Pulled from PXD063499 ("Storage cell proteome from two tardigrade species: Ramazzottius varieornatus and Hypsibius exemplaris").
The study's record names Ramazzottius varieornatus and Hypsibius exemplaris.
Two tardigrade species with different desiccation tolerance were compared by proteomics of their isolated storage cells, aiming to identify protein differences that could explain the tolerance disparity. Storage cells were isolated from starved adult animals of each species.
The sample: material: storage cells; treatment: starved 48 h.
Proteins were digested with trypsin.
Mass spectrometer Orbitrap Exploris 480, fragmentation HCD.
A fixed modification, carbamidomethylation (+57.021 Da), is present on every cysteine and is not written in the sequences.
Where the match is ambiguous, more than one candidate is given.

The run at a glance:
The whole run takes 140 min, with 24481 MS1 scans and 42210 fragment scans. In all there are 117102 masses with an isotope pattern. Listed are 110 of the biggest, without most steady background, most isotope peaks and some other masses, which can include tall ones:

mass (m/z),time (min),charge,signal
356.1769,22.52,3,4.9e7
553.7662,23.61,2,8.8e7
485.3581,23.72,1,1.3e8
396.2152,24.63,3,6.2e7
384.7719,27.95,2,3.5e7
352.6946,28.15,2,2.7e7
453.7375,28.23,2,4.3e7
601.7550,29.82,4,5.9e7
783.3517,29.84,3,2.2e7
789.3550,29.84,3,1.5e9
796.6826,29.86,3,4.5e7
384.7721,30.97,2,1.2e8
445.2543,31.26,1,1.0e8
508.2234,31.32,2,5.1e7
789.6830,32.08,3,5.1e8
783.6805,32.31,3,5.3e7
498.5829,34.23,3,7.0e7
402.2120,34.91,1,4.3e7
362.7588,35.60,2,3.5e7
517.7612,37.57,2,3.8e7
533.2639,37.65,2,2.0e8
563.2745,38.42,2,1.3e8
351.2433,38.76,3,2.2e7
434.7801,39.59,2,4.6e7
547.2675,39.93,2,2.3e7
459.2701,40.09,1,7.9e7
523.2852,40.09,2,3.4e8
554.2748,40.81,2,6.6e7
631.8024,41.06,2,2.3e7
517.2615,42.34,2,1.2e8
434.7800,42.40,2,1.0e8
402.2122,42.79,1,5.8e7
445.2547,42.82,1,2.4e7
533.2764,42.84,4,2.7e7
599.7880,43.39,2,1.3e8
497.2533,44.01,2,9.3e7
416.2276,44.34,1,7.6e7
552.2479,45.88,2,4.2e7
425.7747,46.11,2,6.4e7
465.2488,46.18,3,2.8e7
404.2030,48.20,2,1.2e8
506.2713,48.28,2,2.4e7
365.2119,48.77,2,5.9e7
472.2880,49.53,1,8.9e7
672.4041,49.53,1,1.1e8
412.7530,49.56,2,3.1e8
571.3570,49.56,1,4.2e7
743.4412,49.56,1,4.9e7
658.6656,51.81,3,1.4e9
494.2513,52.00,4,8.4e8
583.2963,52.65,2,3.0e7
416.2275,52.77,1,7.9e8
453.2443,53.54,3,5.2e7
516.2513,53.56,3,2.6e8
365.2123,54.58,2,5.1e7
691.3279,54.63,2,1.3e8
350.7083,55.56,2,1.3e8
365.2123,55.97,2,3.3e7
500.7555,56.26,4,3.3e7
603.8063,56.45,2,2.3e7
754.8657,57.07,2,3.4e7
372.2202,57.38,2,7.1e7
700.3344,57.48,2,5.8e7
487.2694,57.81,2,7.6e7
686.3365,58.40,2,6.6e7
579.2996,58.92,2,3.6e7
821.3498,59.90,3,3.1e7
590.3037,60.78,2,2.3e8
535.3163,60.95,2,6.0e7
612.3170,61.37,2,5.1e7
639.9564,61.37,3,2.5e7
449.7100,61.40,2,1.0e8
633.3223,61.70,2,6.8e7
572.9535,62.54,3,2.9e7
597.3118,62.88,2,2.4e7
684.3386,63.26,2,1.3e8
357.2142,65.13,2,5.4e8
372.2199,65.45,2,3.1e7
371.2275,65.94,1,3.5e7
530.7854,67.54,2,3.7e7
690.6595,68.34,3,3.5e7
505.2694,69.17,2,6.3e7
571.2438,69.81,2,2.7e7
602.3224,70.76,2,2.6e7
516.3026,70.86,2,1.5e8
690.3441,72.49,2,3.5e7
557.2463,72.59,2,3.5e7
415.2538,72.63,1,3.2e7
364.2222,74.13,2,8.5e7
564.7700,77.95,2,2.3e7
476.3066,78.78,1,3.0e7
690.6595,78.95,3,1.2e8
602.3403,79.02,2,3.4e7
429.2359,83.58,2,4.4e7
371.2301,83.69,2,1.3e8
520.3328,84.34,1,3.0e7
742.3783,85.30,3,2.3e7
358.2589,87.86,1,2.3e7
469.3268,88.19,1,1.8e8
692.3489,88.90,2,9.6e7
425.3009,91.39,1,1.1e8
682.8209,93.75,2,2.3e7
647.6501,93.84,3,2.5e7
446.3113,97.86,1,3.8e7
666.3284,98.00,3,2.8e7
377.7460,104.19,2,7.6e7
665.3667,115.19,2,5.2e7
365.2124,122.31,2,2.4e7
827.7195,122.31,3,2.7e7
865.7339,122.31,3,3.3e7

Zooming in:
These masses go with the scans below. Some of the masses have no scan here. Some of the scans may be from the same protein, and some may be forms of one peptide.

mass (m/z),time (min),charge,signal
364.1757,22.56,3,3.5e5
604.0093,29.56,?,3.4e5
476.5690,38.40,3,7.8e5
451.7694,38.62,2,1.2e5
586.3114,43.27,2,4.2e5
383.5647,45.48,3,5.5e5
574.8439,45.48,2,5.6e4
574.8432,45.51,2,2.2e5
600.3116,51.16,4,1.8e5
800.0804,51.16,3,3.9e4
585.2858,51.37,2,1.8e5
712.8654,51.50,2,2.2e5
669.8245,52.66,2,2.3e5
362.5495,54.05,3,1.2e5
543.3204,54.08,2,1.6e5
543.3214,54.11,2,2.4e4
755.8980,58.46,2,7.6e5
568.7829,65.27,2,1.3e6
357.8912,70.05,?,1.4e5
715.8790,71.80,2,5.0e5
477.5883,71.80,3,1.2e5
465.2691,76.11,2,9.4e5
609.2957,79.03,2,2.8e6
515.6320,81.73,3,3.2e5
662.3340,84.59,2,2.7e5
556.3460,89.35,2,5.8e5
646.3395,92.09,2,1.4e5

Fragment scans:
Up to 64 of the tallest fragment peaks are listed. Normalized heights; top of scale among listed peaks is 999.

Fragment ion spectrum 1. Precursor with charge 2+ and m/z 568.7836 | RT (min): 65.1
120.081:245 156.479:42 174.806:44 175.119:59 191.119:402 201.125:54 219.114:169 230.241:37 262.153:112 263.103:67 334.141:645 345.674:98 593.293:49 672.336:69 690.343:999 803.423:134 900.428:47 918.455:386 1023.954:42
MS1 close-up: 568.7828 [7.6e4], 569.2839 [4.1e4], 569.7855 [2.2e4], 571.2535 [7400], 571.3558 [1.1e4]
Explained peaks:
* 175.119 = y1
* 262.153 = y2
* 593.293 = y5
* 690.343 = y6
* 345.674 = y6^2
* 803.423 = y7
* 918.455 = y8
* 219.114 = b2
* 334.141 = b3
* 672.336 = y6-H2O
* 191.119 = a2
* 263.103 = FD internal
* 120.081 = imm(F)
Candidates:
#1 AFDLPTTESR (confidence 99%)
Source protein: (S)-3-amino-2-methylpropionate transaminase (BV898_17675, A0A9X6RMN6)

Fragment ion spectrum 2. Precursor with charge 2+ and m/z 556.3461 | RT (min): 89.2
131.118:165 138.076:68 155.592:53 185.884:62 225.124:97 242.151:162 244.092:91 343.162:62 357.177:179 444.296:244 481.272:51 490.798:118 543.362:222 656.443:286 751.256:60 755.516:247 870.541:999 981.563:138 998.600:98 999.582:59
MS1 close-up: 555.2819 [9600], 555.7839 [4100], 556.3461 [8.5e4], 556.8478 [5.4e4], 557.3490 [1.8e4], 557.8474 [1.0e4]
Explained peaks:
* 444.296 = y4
* 543.362 = y5
* 656.443 = y6
* 755.516 = y7
* 870.541 = y8
* 998.600 = y9
* 242.151 = b2
* 357.177 = b3
* 490.798 = y9-H2O^2
* 225.124 = b2-NH3
* 244.092 = QD internal
* 343.162 = QDV internal
Candidates:
#1 IQDVLVGLVR (confidence 99%)
Source protein: Uncharacterized protein (BV898_17771, A0A9X6NHV1)

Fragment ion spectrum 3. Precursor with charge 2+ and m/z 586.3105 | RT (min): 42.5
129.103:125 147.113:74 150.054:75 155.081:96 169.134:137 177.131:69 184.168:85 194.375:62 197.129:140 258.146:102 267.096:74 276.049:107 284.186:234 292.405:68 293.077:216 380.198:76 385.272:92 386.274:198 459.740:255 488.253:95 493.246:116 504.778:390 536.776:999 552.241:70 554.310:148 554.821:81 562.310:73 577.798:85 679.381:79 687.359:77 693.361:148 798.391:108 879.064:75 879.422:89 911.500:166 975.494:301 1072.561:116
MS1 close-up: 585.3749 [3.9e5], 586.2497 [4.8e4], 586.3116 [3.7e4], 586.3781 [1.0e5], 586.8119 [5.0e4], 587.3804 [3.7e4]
Explained peaks:
* 147.113 = y1
* 493.246 = y4
* 693.361 = y6
* 459.740 = y8^2
* 975.494 = y9
* 488.253 = y9^2
* 1072.561 = y10
* 536.776 = y10^2
* 197.129 = b2
* 679.381 = b7
* 129.103 = y1-H2O
* 258.146 = y2-NH3
* 911.500 = y9-CH4SO
* 504.778 = y10-CH4SO^2
* 169.134 = a2
* 554.310 = p-CH4SO^2
* 577.798 = p-NH3^2
* 155.081 = PG internal
Candidates:
#1 VPGPQSIAM(+15.99)QK (confidence 99%)
Source protein: (S)-3-amino-2-methylpropionate transaminase (BV898_17675, A0A9X6RMN6)

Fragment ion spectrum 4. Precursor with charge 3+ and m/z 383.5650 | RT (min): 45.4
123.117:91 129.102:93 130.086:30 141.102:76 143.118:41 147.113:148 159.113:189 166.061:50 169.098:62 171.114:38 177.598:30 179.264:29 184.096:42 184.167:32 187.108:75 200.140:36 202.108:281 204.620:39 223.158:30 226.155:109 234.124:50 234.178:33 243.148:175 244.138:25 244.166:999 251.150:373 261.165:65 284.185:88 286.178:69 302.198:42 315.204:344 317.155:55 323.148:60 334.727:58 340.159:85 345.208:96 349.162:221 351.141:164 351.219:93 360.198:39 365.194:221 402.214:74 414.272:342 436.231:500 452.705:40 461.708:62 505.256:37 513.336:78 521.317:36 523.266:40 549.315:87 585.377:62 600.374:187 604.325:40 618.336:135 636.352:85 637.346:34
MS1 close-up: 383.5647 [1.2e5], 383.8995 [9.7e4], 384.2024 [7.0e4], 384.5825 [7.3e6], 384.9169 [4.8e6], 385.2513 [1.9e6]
Explained peaks:
* 147.113 = y1
* 244.166 = y2
* 315.204 = y3
* 414.272 = y4
* 513.336 = y5
* 600.374 = y6
* 251.150 = b2
* 365.194 = b3
* 436.231 = b4
* 549.315 = b5
* 636.352 = b6
* 129.102 = y1-H2O
* 130.086 = y1-NH3
* 226.155 = y2-H2O
* 618.336 = b6-H2O
* 223.158 = a2
* 521.317 = a5
* 141.102 = AP-CO internal
* 143.118 = VA-CO internal
* 159.113 = SV-CO internal
* 169.098 = AP internal
* 171.114 = VA internal
* 187.108 = SV internal
* 286.178 = SVV internal
* 323.148 = HNA internal
Candidates:
#1 LHNALSVVAPK (confidence 99%)
Source protein: (S)-3-amino-2-methylpropionate transaminase (BV898_17675, A0A9X6RMN6)

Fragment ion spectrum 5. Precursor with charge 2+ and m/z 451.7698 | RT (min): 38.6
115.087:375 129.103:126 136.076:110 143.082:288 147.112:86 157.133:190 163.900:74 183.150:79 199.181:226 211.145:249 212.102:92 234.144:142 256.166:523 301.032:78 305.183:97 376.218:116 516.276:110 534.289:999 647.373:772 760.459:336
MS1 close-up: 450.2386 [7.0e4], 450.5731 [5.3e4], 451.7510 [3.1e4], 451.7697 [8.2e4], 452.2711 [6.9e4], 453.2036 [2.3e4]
Explained peaks:
* 147.112 = y1
* 234.144 = y2
* 305.183 = y3
* 376.218 = y4
* 534.289 = y6
* 647.373 = y7
* 760.459 = y8
* 143.082 = b2
* 256.166 = b3
* 129.103 = y1-H2O
* 516.276 = y6-H2O
* 115.087 = a2
Candidates:
#1 AALLGTAASK (confidence 99%)
Source protein: Rho GDP-dissociation inhibitor 3 (BV898_12463, A0A1W0WDG5)

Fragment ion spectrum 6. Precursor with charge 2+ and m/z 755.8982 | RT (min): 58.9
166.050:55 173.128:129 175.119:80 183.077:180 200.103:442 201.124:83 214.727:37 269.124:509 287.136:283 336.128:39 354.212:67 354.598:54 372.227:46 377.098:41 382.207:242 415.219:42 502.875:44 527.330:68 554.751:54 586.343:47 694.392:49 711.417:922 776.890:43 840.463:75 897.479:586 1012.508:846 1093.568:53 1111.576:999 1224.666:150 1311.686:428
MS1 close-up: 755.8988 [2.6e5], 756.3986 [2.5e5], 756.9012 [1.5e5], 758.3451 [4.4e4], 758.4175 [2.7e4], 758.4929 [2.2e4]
Explained peaks:
* 175.119 = y1
* 527.330 = y5
* 711.417 = y7
* 840.463 = y8
* 897.479 = y9
* 1012.508 = y10
* 1111.576 = y11
* 1224.666 = y12
* 1311.686 = y13
* 200.103 = b2
* 287.136 = b3
* 694.392 = y7-NH3
* 1093.568 = y11-H2O
* 183.077 = b2-NH3
* 269.124 = b3-H2O
* 382.207 = b4-H2O
* 173.128 = SI-CO internal
* 201.124 = SI internal
* 415.219 = SIVD internal
Candidates:
#1 AQSIVDGEPSGPVVR (confidence 99%)
Source protein: (S)-3-amino-2-methylpropionate transaminase (BV898_17675, A0A9X6RMN6)

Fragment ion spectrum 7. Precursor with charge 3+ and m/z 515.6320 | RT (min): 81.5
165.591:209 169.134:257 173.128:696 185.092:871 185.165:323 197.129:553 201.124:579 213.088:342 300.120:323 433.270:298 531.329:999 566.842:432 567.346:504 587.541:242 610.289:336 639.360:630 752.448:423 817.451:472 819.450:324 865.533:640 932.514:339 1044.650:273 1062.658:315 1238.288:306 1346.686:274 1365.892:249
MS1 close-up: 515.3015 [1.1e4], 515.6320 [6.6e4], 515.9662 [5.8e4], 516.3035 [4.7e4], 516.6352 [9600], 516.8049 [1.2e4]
Explained peaks:
* 639.360 = y5
* 752.448 = y6
* 865.533 = y7
* 433.270 = y7^2
* 531.329 = y9^2
* 566.842 = y10^2
* 213.088 = b2
* 300.120 = b3
* 185.092 = a2
* 169.134 = PV-CO internal
* 173.128 = SL-CO internal
* 197.129 = PV internal
* 201.124 = SL internal
* 567.346 = y10^2 13C
Candidates:
#1 DPSLAPVILHQINK (confidence 99%)
Source protein: NADPH-dependent FMN reductase-like domain-containing protein (BV898_17995, A0A9X6RN31)

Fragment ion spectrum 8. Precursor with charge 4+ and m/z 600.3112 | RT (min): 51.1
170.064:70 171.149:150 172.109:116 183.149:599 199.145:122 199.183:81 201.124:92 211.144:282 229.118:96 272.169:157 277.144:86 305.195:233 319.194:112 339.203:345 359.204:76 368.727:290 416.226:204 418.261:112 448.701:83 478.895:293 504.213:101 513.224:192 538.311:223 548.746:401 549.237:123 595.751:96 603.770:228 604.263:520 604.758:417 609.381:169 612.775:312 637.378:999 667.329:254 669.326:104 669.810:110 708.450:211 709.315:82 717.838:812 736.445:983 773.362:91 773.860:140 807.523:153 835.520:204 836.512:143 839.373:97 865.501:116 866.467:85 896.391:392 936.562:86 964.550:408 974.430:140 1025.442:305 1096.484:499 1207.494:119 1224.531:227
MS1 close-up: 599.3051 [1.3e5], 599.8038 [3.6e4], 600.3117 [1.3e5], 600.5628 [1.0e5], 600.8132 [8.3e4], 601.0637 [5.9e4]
Explained peaks:
* 272.169 = y2
* 359.204 = y3
* 416.226 = y4
* 277.144 = y5^2
* 667.329 = y6
* 839.373 = y8
* 896.391 = y9
* 448.701 = y9^2
* 1025.442 = y10
* 513.224 = y10^2
* 1096.484 = y11
* 548.746 = y11^2
* 1224.531 = y12
* 612.775 = y12^2
* 669.326 = y13^2
* 717.838 = y14^2
* 478.895 = y14^3
* 538.311 = b6
* 637.378 = b7
* 319.194 = b7^2
* 736.445 = b8
* 368.727 = b8^2
* 835.520 = b9
* 418.261 = b9^2
* 964.550 = b10
* 866.467 = b18^2
* 504.213 = y10-H2O^2
* 1207.494 = y12-NH3
* 603.770 = y12-H2O^2
* 604.263 = y12-NH3^2
* 709.315 = y14-NH3^2
* 773.362 = y15-H2O^2
* 773.860 = y15-NH3^2
* 609.381 = a7
* 708.450 = a8
* 807.523 = a9
* 936.562 = a10
* 171.149 = VV-CO internal
* 183.149 = PI-CO internal
* 199.145 = VV internal
* 201.124 = VE-CO internal
* 211.144 = PI internal
* 229.118 = VE internal
* 339.203 = PIQ internal
Candidates:
#1 GRPVAGVVVEPIQAEGGDNHGSPR (confidence 99%)
Source protein: (S)-3-amino-2-methylpropionate transaminase (BV898_17675, A0A9X6RMN6)

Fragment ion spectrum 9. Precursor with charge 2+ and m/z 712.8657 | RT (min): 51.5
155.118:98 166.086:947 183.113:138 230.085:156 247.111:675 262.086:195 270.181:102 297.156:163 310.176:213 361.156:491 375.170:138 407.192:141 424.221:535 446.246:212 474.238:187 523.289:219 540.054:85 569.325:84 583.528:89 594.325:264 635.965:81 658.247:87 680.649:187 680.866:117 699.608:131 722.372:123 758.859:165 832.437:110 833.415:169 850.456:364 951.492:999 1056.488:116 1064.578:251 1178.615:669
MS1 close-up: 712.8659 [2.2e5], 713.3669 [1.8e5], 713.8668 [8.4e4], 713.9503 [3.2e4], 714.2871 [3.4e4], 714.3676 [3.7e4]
Explained peaks:
* 310.176 = y2
* 424.221 = y3
* 523.289 = y4
* 594.325 = y5
* 722.372 = y6
* 850.456 = y7
* 951.492 = y8
* 1064.578 = y9
* 1178.615 = y10
* 247.111 = b2
* 361.156 = b3
* 474.238 = b4
* 407.192 = y3-NH3
* 833.415 = y7-NH3
* 183.113 = b2-CH4SO
* 297.156 = b3-CH4SO
* 446.246 = a4
* 680.866 = p-CH4SO^2
* 262.086 = M(+15.99)N internal
* 375.170 = M(+15.99)NL internal
Candidates:
#1 VM(+15.99)NLTQQAVNYK (confidence 99%)
Source protein: H/ACA ribonucleoprotein complex subunit 2 (BV898_14453, A0A9X6NA01)

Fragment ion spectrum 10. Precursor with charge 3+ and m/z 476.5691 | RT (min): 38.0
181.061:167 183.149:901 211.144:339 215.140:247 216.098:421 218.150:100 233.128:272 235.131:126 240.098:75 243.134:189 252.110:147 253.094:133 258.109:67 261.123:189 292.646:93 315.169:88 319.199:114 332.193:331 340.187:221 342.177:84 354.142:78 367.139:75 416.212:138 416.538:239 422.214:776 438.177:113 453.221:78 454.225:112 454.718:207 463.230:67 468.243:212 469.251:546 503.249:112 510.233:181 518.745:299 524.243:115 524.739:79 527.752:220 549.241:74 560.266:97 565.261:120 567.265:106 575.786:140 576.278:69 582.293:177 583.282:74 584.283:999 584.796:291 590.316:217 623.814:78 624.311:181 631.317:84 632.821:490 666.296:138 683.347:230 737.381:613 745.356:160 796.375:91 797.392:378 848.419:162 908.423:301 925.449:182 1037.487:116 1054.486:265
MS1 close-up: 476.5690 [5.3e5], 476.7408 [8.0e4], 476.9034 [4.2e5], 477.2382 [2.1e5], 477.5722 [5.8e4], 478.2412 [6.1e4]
Explained peaks:
* 218.150 = y2
* 332.193 = y3
* 469.251 = y4
* 235.131 = y4^2
* 584.283 = y5
* 292.646 = y5^2
* 683.347 = y6
* 342.177 = y6^2
* 797.392 = y7
* 925.449 = y8
* 463.230 = y8^2
* 1054.486 = y9
* 527.752 = y9^2
* 632.821 = y11^2
* 422.214 = y11^3
* 261.123 = b2
* 503.249 = b4
* 631.317 = b5
* 745.356 = b6
* 315.169 = y3-NH3
* 908.423 = y8-NH3
* 454.225 = y8-H2O^2
* 454.718 = y8-NH3^2
* 518.745 = y9-H2O^2
* 575.786 = y10-NH3^2
* 623.814 = y11-H2O^2
* 624.311 = y11-NH3^2
* 233.128 = a2
* 183.149 = PL-CO internal
* 211.144 = PL internal
* 215.140 = LE-CO internal
* 240.098 = EQ-H2O internal
* 243.134 = LE internal
* 252.110 = HN internal
* 253.094 = DH internal
* 258.109 = EQ internal
* 340.187 = PLE internal
* 367.139 = DHN internal
* 438.177 = DHNA internal
* 468.243 = PLEQ internal
* 582.293 = PLEQN internal
Candidates:
#1 YPLEQNVDHNAK (confidence 99%)
Source protein: (S)-3-amino-2-methylpropionate transaminase (BV898_17675, A0A9X6RMN6)

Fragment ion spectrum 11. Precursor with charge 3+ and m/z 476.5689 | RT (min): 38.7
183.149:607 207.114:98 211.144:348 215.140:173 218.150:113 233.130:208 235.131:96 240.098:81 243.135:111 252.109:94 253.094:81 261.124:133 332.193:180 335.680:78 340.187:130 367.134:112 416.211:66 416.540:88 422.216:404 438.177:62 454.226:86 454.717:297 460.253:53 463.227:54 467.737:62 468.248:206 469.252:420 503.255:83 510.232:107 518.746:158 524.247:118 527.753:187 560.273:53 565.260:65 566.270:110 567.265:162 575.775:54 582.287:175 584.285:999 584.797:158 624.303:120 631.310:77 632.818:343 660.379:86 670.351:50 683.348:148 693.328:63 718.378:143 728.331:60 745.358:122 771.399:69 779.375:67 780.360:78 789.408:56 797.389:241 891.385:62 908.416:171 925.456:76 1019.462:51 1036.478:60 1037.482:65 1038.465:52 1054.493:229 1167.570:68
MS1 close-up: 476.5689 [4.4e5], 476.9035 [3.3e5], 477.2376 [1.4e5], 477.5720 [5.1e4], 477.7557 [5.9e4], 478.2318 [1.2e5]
Same precursor as scan 10. The peaks in common include scan 10's y6, y7, y8, y8^2, y9, y9^2, y11^2 and y11^3.
Explained peaks:
* 218.150 = y2
* 332.193 = y3
* 469.252 = y4
* 235.131 = y4^2
* 584.285 = y5
* 683.348 = y6
* 797.389 = y7
* 925.456 = y8
* 463.227 = y8^2
* 1054.493 = y9
* 527.753 = y9^2
* 1167.570 = y10
* 632.818 = y11^2
* 422.216 = y11^3
* 261.124 = b2
* 503.255 = b4
* 631.310 = b5
* 745.358 = b6
* 566.270 = y5-H2O
* 779.375 = y7-H2O
* 780.360 = y7-NH3
* 908.416 = y8-NH3
* 454.226 = y8-H2O^2
* 454.717 = y8-NH3^2
* 1036.478 = y9-H2O
* 1037.482 = y9-NH3
* 518.746 = y9-H2O^2
* 575.775 = y10-NH3^2
* 624.303 = y11-NH3^2
* 728.331 = b6-NH3
* 233.130 = a2
* 183.149 = PL-CO internal
* 211.144 = PL internal
* 215.140 = LE-CO internal
* 243.135 = LE internal
* 252.109 = HN internal
* 253.094 = DH internal
* 340.187 = PLE internal
* 367.134 = DHN internal
* 438.177 = DHNA internal
* 468.248 = PLEQ internal
* 582.287 = PLEQN internal
Candidates:
#1 YPLEQNVDHNAK (confidence 99%)
Source protein: (S)-3-amino-2-methylpropionate transaminase (BV898_17675, A0A9X6RMN6)

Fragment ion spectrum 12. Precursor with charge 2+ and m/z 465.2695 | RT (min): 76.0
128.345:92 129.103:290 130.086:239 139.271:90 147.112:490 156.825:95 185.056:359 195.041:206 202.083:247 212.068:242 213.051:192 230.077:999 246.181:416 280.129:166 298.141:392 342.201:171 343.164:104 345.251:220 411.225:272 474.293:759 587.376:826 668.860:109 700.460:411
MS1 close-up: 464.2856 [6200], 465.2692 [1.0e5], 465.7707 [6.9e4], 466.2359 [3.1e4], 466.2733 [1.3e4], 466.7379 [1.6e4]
Explained peaks:
* 147.112 = y1
* 246.181 = y2
* 345.251 = y3
* 474.293 = y4
* 587.376 = y5
* 700.460 = y6
* 230.077 = b2
* 343.164 = b3
* 129.103 = y1-H2O
* 130.086 = y1-NH3
* 212.068 = b2-H2O
* 213.051 = b2-NH3
* 202.083 = a2
* 342.201 = LEV internal
Candidates:
#1 DNLLEVVK (confidence 99%)
Source protein: (S)-3-amino-2-methylpropionate transaminase (BV898_17675, A0A9X6RMN6)

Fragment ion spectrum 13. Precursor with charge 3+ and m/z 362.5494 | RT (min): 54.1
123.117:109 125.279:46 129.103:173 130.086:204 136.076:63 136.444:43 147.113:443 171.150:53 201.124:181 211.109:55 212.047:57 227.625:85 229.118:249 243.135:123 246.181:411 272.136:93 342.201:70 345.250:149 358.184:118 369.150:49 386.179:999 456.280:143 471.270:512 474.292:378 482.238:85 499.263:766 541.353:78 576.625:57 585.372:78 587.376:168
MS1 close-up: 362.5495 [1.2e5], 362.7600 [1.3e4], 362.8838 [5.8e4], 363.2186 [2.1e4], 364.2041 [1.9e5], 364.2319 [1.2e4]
Relative to scan 12, this peptide measures about 156.10 Da heavier. The peaks in common include scan 12's y1, y2, y3, y4 and y5. Moved by the same mass: scan 12's b2 to 386.179 (b3 here), b3 to 499.263 (b4 here).
Explained peaks:
* 147.113 = y1
* 246.181 = y2
* 345.250 = y3
* 474.292 = y4
* 587.376 = y5
* 272.136 = b2
* 386.179 = b3
* 499.263 = b4
* 129.103 = y1-H2O
* 130.086 = y1-NH3
* 456.280 = y4-H2O
* 369.150 = b3-NH3
* 482.238 = b4-NH3
* 358.184 = a3
* 471.270 = a4
* 201.124 = EV-CO internal
* 211.109 = EV-H2O internal
* 229.118 = EV internal
* 243.135 = LE internal
* 342.201 = LEV internal
Candidates:
#1 RDNLLEVVK (confidence 99%)
Source protein: (S)-3-amino-2-methylpropionate transaminase (BV898_17675, A0A9X6RMN6)

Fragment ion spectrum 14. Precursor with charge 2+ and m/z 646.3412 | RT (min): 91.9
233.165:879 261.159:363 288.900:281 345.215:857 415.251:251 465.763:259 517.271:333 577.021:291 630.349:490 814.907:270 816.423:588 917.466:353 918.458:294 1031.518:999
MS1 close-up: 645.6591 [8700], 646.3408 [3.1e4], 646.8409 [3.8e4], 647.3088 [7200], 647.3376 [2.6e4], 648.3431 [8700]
Explained peaks:
* 345.215 = y3
* 517.271 = y5
* 630.349 = y6
* 816.423 = y7
* 917.466 = y8
* 1031.518 = y9
* 261.159 = b2
* 233.165 = a2
Candidates:
#1 IFNTWLGDPTK (confidence 99%)
Source protein: (S)-3-amino-2-methylpropionate transaminase (BV898_17675, A0A9X6RMN6)

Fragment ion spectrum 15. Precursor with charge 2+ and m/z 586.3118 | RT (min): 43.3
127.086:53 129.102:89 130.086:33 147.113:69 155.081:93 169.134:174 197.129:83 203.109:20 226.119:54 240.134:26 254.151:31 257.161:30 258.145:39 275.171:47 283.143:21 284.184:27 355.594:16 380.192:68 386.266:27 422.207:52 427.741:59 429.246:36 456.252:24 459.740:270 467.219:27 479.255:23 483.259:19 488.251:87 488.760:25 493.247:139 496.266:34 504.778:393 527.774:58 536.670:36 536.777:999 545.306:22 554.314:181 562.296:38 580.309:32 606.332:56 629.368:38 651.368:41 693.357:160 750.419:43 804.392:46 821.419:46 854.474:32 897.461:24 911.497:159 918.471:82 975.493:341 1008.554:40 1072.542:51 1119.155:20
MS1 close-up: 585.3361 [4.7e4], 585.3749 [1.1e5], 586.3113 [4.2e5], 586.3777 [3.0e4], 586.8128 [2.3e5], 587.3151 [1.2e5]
The same precursor as scan 3. The peaks in common include that scan's y1, y4, y6, y8^2, y9, y9^2, y10 and y10^2.
Explained peaks:
* 147.113 = y1
* 275.171 = y2
* 422.207 = y3
* 493.247 = y4
* 606.332 = y5
* 693.357 = y6
* 821.419 = y7
* 918.471 = y8
* 459.740 = y8^2
* 975.493 = y9
* 488.251 = y9^2
* 1072.542 = y10
* 536.777 = y10^2
* 197.129 = b2
* 254.151 = b3
* 750.419 = b8
* 897.461 = b9
* 129.102 = y1-H2O
* 130.086 = y1-NH3
* 257.161 = y2-H2O
* 258.145 = y2-NH3
* 429.246 = y4-CH4SO
* 804.392 = y7-NH3
* 854.474 = y8-CH4SO
* 427.741 = y8-CH4SO^2
* 911.497 = y9-CH4SO
* 456.252 = y9-CH4SO^2
* 1008.554 = y10-CH4SO
* 504.778 = y10-CH4SO^2
* 527.774 = y10-H2O^2
* 169.134 = a2
* 554.314 = p-CH4SO^2
* 127.086 = PG-CO internal
* 155.081 = PG internal
* 226.119 = PQ internal
* 283.143 = GPQ internal
* 380.192 = PGPQ internal
* 580.309 = PGPQSI internal
Candidates:
#1 VPGPQSIAM(+15.99)QK (confidence 99%)
Source protein: (S)-3-amino-2-methylpropionate transaminase (BV898_17675, A0A9X6RMN6)

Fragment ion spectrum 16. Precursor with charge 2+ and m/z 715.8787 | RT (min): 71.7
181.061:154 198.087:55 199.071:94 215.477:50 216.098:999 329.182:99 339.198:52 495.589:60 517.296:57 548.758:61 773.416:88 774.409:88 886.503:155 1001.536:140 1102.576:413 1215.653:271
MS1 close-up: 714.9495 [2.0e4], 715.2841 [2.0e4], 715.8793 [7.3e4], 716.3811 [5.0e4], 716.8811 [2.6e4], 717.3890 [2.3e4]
Explained peaks:
* 517.296 = y4
* 773.416 = y6
* 886.503 = y7
* 1001.536 = y8
* 1102.576 = y9
* 1215.653 = y10
* 216.098 = b2
* 329.182 = b3
* 198.087 = b2-H2O
* 199.071 = b2-NH3
Candidates:
#1 SQITDLQQQIEK (confidence 99%)
Source protein: H/ACA ribonucleoprotein complex subunit 2 (BV898_14453, A0A9X6NA01)

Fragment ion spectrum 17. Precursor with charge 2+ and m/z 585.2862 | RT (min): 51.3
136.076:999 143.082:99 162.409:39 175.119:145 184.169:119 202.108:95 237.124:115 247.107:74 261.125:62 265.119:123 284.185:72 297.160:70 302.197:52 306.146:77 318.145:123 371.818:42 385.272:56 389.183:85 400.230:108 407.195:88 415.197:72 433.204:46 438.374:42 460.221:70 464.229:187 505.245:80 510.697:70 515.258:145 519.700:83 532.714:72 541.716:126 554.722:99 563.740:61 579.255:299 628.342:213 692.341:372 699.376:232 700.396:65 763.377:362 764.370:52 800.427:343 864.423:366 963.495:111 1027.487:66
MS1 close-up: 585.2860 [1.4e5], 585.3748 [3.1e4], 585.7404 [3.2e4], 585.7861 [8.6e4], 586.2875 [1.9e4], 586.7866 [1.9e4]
Explained peaks:
* 175.119 = y1
* 464.229 = y4
* 579.255 = y5
* 692.341 = y6
* 763.377 = y7
* 864.423 = y8
* 1027.487 = y9
* 143.082 = b2
* 306.146 = b3
* 407.195 = b4
* 400.230 = y4-CH4SO
* 515.258 = y5-CH4SO
* 628.342 = y6-CH4SO
* 699.376 = y7-CH4SO
* 800.427 = y8-CH4SO
* 963.495 = y9-CH4SO
* 505.245 = y9-H2O^2
* 389.183 = b4-H2O
* 460.221 = b5-H2O
* 237.124 = YT-CO internal
* 247.107 = YT-H2O internal
* 265.119 = YT internal
* 136.076 = imm(Y)
Candidates:
#1 AAYTALDAAM(+15.99)R (confidence 99%)
Source protein: Peptidase M24 domain-containing protein (RvY_03235-1, A0A1D1UUE1, Ramazzottius varieornatus)

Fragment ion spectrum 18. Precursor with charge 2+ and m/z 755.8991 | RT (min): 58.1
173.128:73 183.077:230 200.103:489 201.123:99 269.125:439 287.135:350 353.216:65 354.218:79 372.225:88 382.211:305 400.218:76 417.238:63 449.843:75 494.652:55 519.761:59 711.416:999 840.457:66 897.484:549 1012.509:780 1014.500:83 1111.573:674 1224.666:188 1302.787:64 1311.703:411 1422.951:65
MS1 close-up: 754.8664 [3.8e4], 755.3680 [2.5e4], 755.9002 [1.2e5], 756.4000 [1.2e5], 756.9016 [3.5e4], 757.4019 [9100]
The same precursor as scan 6. Recurring here: that scan's b3, y7, y8, y9, y10, y11, y12 and y13.
Explained peaks:
* 711.416 = y7
* 840.457 = y8
* 897.484 = y9
* 1012.509 = y10
* 1111.573 = y11
* 1224.666 = y12
* 1311.703 = y13
* 200.103 = b2
* 287.135 = b3
* 400.218 = b4
* 183.077 = b2-NH3
* 269.125 = b3-H2O
* 382.211 = b4-H2O
* 372.225 = a4
* 173.128 = SI-CO internal
* 201.123 = SI internal
* 353.216 = GPVV internal
Candidates:
#1 AQSIVDGEPSGPVVR (confidence 99%)
Source protein: (S)-3-amino-2-methylpropionate transaminase (BV898_17675, A0A9X6RMN6)

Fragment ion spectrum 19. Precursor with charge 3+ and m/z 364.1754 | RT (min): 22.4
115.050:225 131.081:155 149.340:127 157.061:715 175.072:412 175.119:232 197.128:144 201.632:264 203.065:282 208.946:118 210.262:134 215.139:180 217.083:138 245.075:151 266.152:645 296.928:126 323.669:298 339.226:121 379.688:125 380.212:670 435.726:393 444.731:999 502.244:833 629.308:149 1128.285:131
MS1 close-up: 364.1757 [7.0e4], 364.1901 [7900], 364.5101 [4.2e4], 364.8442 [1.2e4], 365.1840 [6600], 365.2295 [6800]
Explained peaks:
* 175.119 = y1
* 201.632 = y3^2
* 266.152 = y4^2
* 323.669 = y5^2
* 380.212 = y6^2
* 444.731 = y7^2
* 502.244 = y8^2
* 203.065 = b2
* 629.308 = y5-NH3
* 435.726 = y7-H2O^2
* 175.072 = a2
* 217.083 = DE-CO internal
* 245.075 = DE internal
Candidates:
#1 SDEIDEARR (confidence 99%)
Source protein: Uncharacterized protein (BV898_17771, A0A9X6NHV1)

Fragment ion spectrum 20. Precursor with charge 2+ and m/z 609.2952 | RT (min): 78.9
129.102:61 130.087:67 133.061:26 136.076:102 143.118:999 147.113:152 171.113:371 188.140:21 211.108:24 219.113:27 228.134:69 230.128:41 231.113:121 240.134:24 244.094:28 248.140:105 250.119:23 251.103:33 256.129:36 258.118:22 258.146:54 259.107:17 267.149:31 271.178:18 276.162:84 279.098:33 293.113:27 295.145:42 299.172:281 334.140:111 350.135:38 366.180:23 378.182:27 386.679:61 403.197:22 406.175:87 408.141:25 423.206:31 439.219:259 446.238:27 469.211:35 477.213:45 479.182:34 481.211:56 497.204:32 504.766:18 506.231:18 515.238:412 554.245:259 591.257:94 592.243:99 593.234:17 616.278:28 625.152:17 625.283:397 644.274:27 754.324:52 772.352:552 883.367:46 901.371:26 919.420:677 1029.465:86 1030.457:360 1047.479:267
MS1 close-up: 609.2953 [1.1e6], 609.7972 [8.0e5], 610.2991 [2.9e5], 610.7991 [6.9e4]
Explained peaks:
* 147.113 = y1
* 439.219 = y3
* 554.245 = y4
* 625.283 = y5
* 772.352 = y6
* 386.679 = y6^2
* 919.420 = y7
* 1047.479 = y8
* 171.113 = b2
* 299.172 = b3
* 446.238 = b4
* 129.102 = y1-H2O
* 130.087 = y1-NH3
* 258.146 = y2-H2O
* 1029.465 = y8-H2O
* 1030.457 = y8-NH3
* 515.238 = y8-H2O^2
* 143.118 = a2
* 271.178 = a3
* 219.113 = FA internal
* 228.134 = VQ internal
* 251.103 = DY-CO internal
* 267.149 = FF-CO internal
* 279.098 = DY internal
* 293.113 = YE internal
* 295.145 = FF internal
* 334.140 = FAD internal
* 350.135 = ADY internal
* 366.180 = FFA internal
* 408.141 = DYE internal
* 481.211 = FFAD internal
* 497.204 = FADY internal
* 136.076 = imm(Y)
Candidates:
#1 AVQFFADYEK (confidence 99%)
Source protein: (S)-3-amino-2-methylpropionate transaminase (BV898_17675, A0A9X6RMN6)

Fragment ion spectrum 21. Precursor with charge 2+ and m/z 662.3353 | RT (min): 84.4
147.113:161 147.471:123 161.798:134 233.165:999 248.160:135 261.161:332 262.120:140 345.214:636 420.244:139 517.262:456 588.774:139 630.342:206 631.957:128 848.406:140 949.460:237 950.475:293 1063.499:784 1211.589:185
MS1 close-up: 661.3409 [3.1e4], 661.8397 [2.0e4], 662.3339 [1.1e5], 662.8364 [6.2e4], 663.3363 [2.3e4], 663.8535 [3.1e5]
Compared with scan 14, the neutral mass is about 31.99 Da heavier. Shared peaks include that scan's b2, y3, y5 and y6. Shifted by that mass: that scan's y7 to 848.406, y8 to 949.460, y9 to 1063.499.
Explained peaks:
* 147.113 = y1
* 248.160 = y2
* 345.214 = y3
* 517.262 = y5
* 630.342 = y6
* 848.406 = y7
* 949.460 = y8
* 1063.499 = y9
* 261.161 = b2
* 233.165 = a2
* 262.120 = FN internal
Candidates:
#1 IFNTW(+31.99)LGDPTK (confidence 90%)
Source protein: (S)-3-amino-2-methylpropionate transaminase (BV898_17675, A0A9X6RMN6)

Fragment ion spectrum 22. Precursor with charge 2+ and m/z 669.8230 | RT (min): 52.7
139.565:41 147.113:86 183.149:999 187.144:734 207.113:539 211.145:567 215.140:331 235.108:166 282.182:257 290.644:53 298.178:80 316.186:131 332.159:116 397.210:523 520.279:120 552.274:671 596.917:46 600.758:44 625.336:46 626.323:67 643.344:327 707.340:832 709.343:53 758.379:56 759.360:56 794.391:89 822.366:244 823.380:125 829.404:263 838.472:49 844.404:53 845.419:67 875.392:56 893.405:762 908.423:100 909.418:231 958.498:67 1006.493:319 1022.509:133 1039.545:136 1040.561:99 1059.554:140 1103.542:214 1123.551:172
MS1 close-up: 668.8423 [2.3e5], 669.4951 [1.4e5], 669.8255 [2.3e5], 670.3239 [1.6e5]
Explained peaks:
* 147.113 = y1
* 707.340 = y6
* 822.366 = y7
* 893.405 = y8
* 1006.493 = y9
* 1103.542 = y10
* 552.274 = y10^2
* 235.108 = b2
* 332.159 = b3
* 829.404 = b8
* 643.344 = y6-CH4SO
* 875.392 = y8-H2O
* 1039.545 = y10-CH4SO
* 207.113 = a2
* 183.149 = PL-CO internal
* 211.145 = PL internal
* 282.182 = PLA internal
* 397.210 = PLAD internal
Candidates:
#1 AYPLADPTM(+15.99)TNK at M+1 (confidence 98%)
Source protein: H/ACA ribonucleoprotein complex subunit 2 (BV898_14453, A0A9X6NA01)

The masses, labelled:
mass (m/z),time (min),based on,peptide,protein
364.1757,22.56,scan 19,SDEIDEARR,Uncharacterized protein (A0A9X6NHV1)
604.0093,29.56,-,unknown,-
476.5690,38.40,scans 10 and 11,YPLEQNVDHNAK,(S)-3-amino-2-methylpropionate transaminase (A0A9X6RMN6)
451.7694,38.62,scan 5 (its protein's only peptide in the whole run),AALLGTAASK,Rho GDP-dissociation inhibitor 3 (A0A1W0WDG5) (rests on one peptide)
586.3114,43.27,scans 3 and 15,VPGPQSIAM(+15.99)QK,(S)-3-amino-2-methylpropionate transaminase (A0A9X6RMN6)
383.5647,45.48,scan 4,LHNALSVVAPK,(S)-3-amino-2-methylpropionate transaminase (A0A9X6RMN6)
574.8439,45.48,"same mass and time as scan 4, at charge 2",LHNALSVVAPK,(S)-3-amino-2-methylpropionate transaminase (A0A9X6RMN6)
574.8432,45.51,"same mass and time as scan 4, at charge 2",LHNALSVVAPK,(S)-3-amino-2-methylpropionate transaminase (A0A9X6RMN6)
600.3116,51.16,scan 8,GRPVAGVVVEPIQAEGGDNHGSPR,(S)-3-amino-2-methylpropionate transaminase (A0A9X6RMN6)
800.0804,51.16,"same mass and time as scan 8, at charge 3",GRPVAGVVVEPIQAEGGDNHGSPR,(S)-3-amino-2-methylpropionate transaminase (A0A9X6RMN6)
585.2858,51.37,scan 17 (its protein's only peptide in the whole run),AAYTALDAAM(+15.99)R,Peptidase M24 domain-containing protein (A0A1D1UUE1) (rests on one peptide)
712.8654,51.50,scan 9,VM(+15.99)NLTQQAVNYK,H/ACA ribonucleoprotein complex subunit 2 (A0A9X6NA01)
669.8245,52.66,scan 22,AYPLADPTM(+15.99)TNK at M+1,H/ACA ribonucleoprotein complex subunit 2 (A0A9X6NA01)
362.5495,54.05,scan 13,RDNLLEVVK,(S)-3-amino-2-methylpropionate transaminase (A0A9X6RMN6)
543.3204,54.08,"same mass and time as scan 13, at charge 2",RDNLLEVVK,(S)-3-amino-2-methylpropionate transaminase (A0A9X6RMN6)
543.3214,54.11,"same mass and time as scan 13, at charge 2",RDNLLEVVK,(S)-3-amino-2-methylpropionate transaminase (A0A9X6RMN6)
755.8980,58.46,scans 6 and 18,AQSIVDGEPSGPVVR,(S)-3-amino-2-methylpropionate transaminase (A0A9X6RMN6)
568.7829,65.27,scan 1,AFDLPTTESR,(S)-3-amino-2-methylpropionate transaminase (A0A9X6RMN6)
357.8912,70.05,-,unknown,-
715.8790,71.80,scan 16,SQITDLQQQIEK,H/ACA ribonucleoprotein complex subunit 2 (A0A9X6NA01)
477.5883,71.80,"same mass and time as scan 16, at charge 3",SQITDLQQQIEK,H/ACA ribonucleoprotein complex subunit 2 (A0A9X6NA01)
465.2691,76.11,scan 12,DNLLEVVK,(S)-3-amino-2-methylpropionate transaminase (A0A9X6RMN6)
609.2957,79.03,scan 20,AVQFFADYEK,(S)-3-amino-2-methylpropionate transaminase (A0A9X6RMN6)
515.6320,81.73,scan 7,DPSLAPVILHQINK,NADPH-dependent FMN reductase-like domain-containing protein (A0A9X6RN31)
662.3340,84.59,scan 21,IFNTW(+31.99)LGDPTK,(S)-3-amino-2-methylpropionate transaminase (A0A9X6RMN6)
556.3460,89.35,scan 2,IQDVLVGLVR,Uncharacterized protein (A0A9X6NHV1)
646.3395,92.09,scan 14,IFNTWLGDPTK,(S)-3-amino-2-methylpropionate transaminase (A0A9X6RMN6)

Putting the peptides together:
- Scans 1, 3, 4, 6, 8, 10, 11, 12, 13, 14, 15, 18, 20 and 21: 10 peptides of (S)-3-amino-2-methylpropionate transaminase (BV898_17675, A0A9X6RMN6). These scans cover residues 34-48, 51-61, 71-80, 144-154, 254-265, 285-308, 379-389, 402-410 and 442-451 of its 500 residues.
- Scans 2 and 19: 2 peptides of Uncharacterized protein (BV898_17771, A0A9X6NHV1). These scans cover residues 103-112 and 325-333 of its 422 residues.
- Scans 9, 16 and 22: 3 peptides of H/ACA ribonucleoprotein complex subunit 2 (BV898_14453, A0A9X6NA01). These scans cover residues 15-38 and 119-130 of its 133 residues.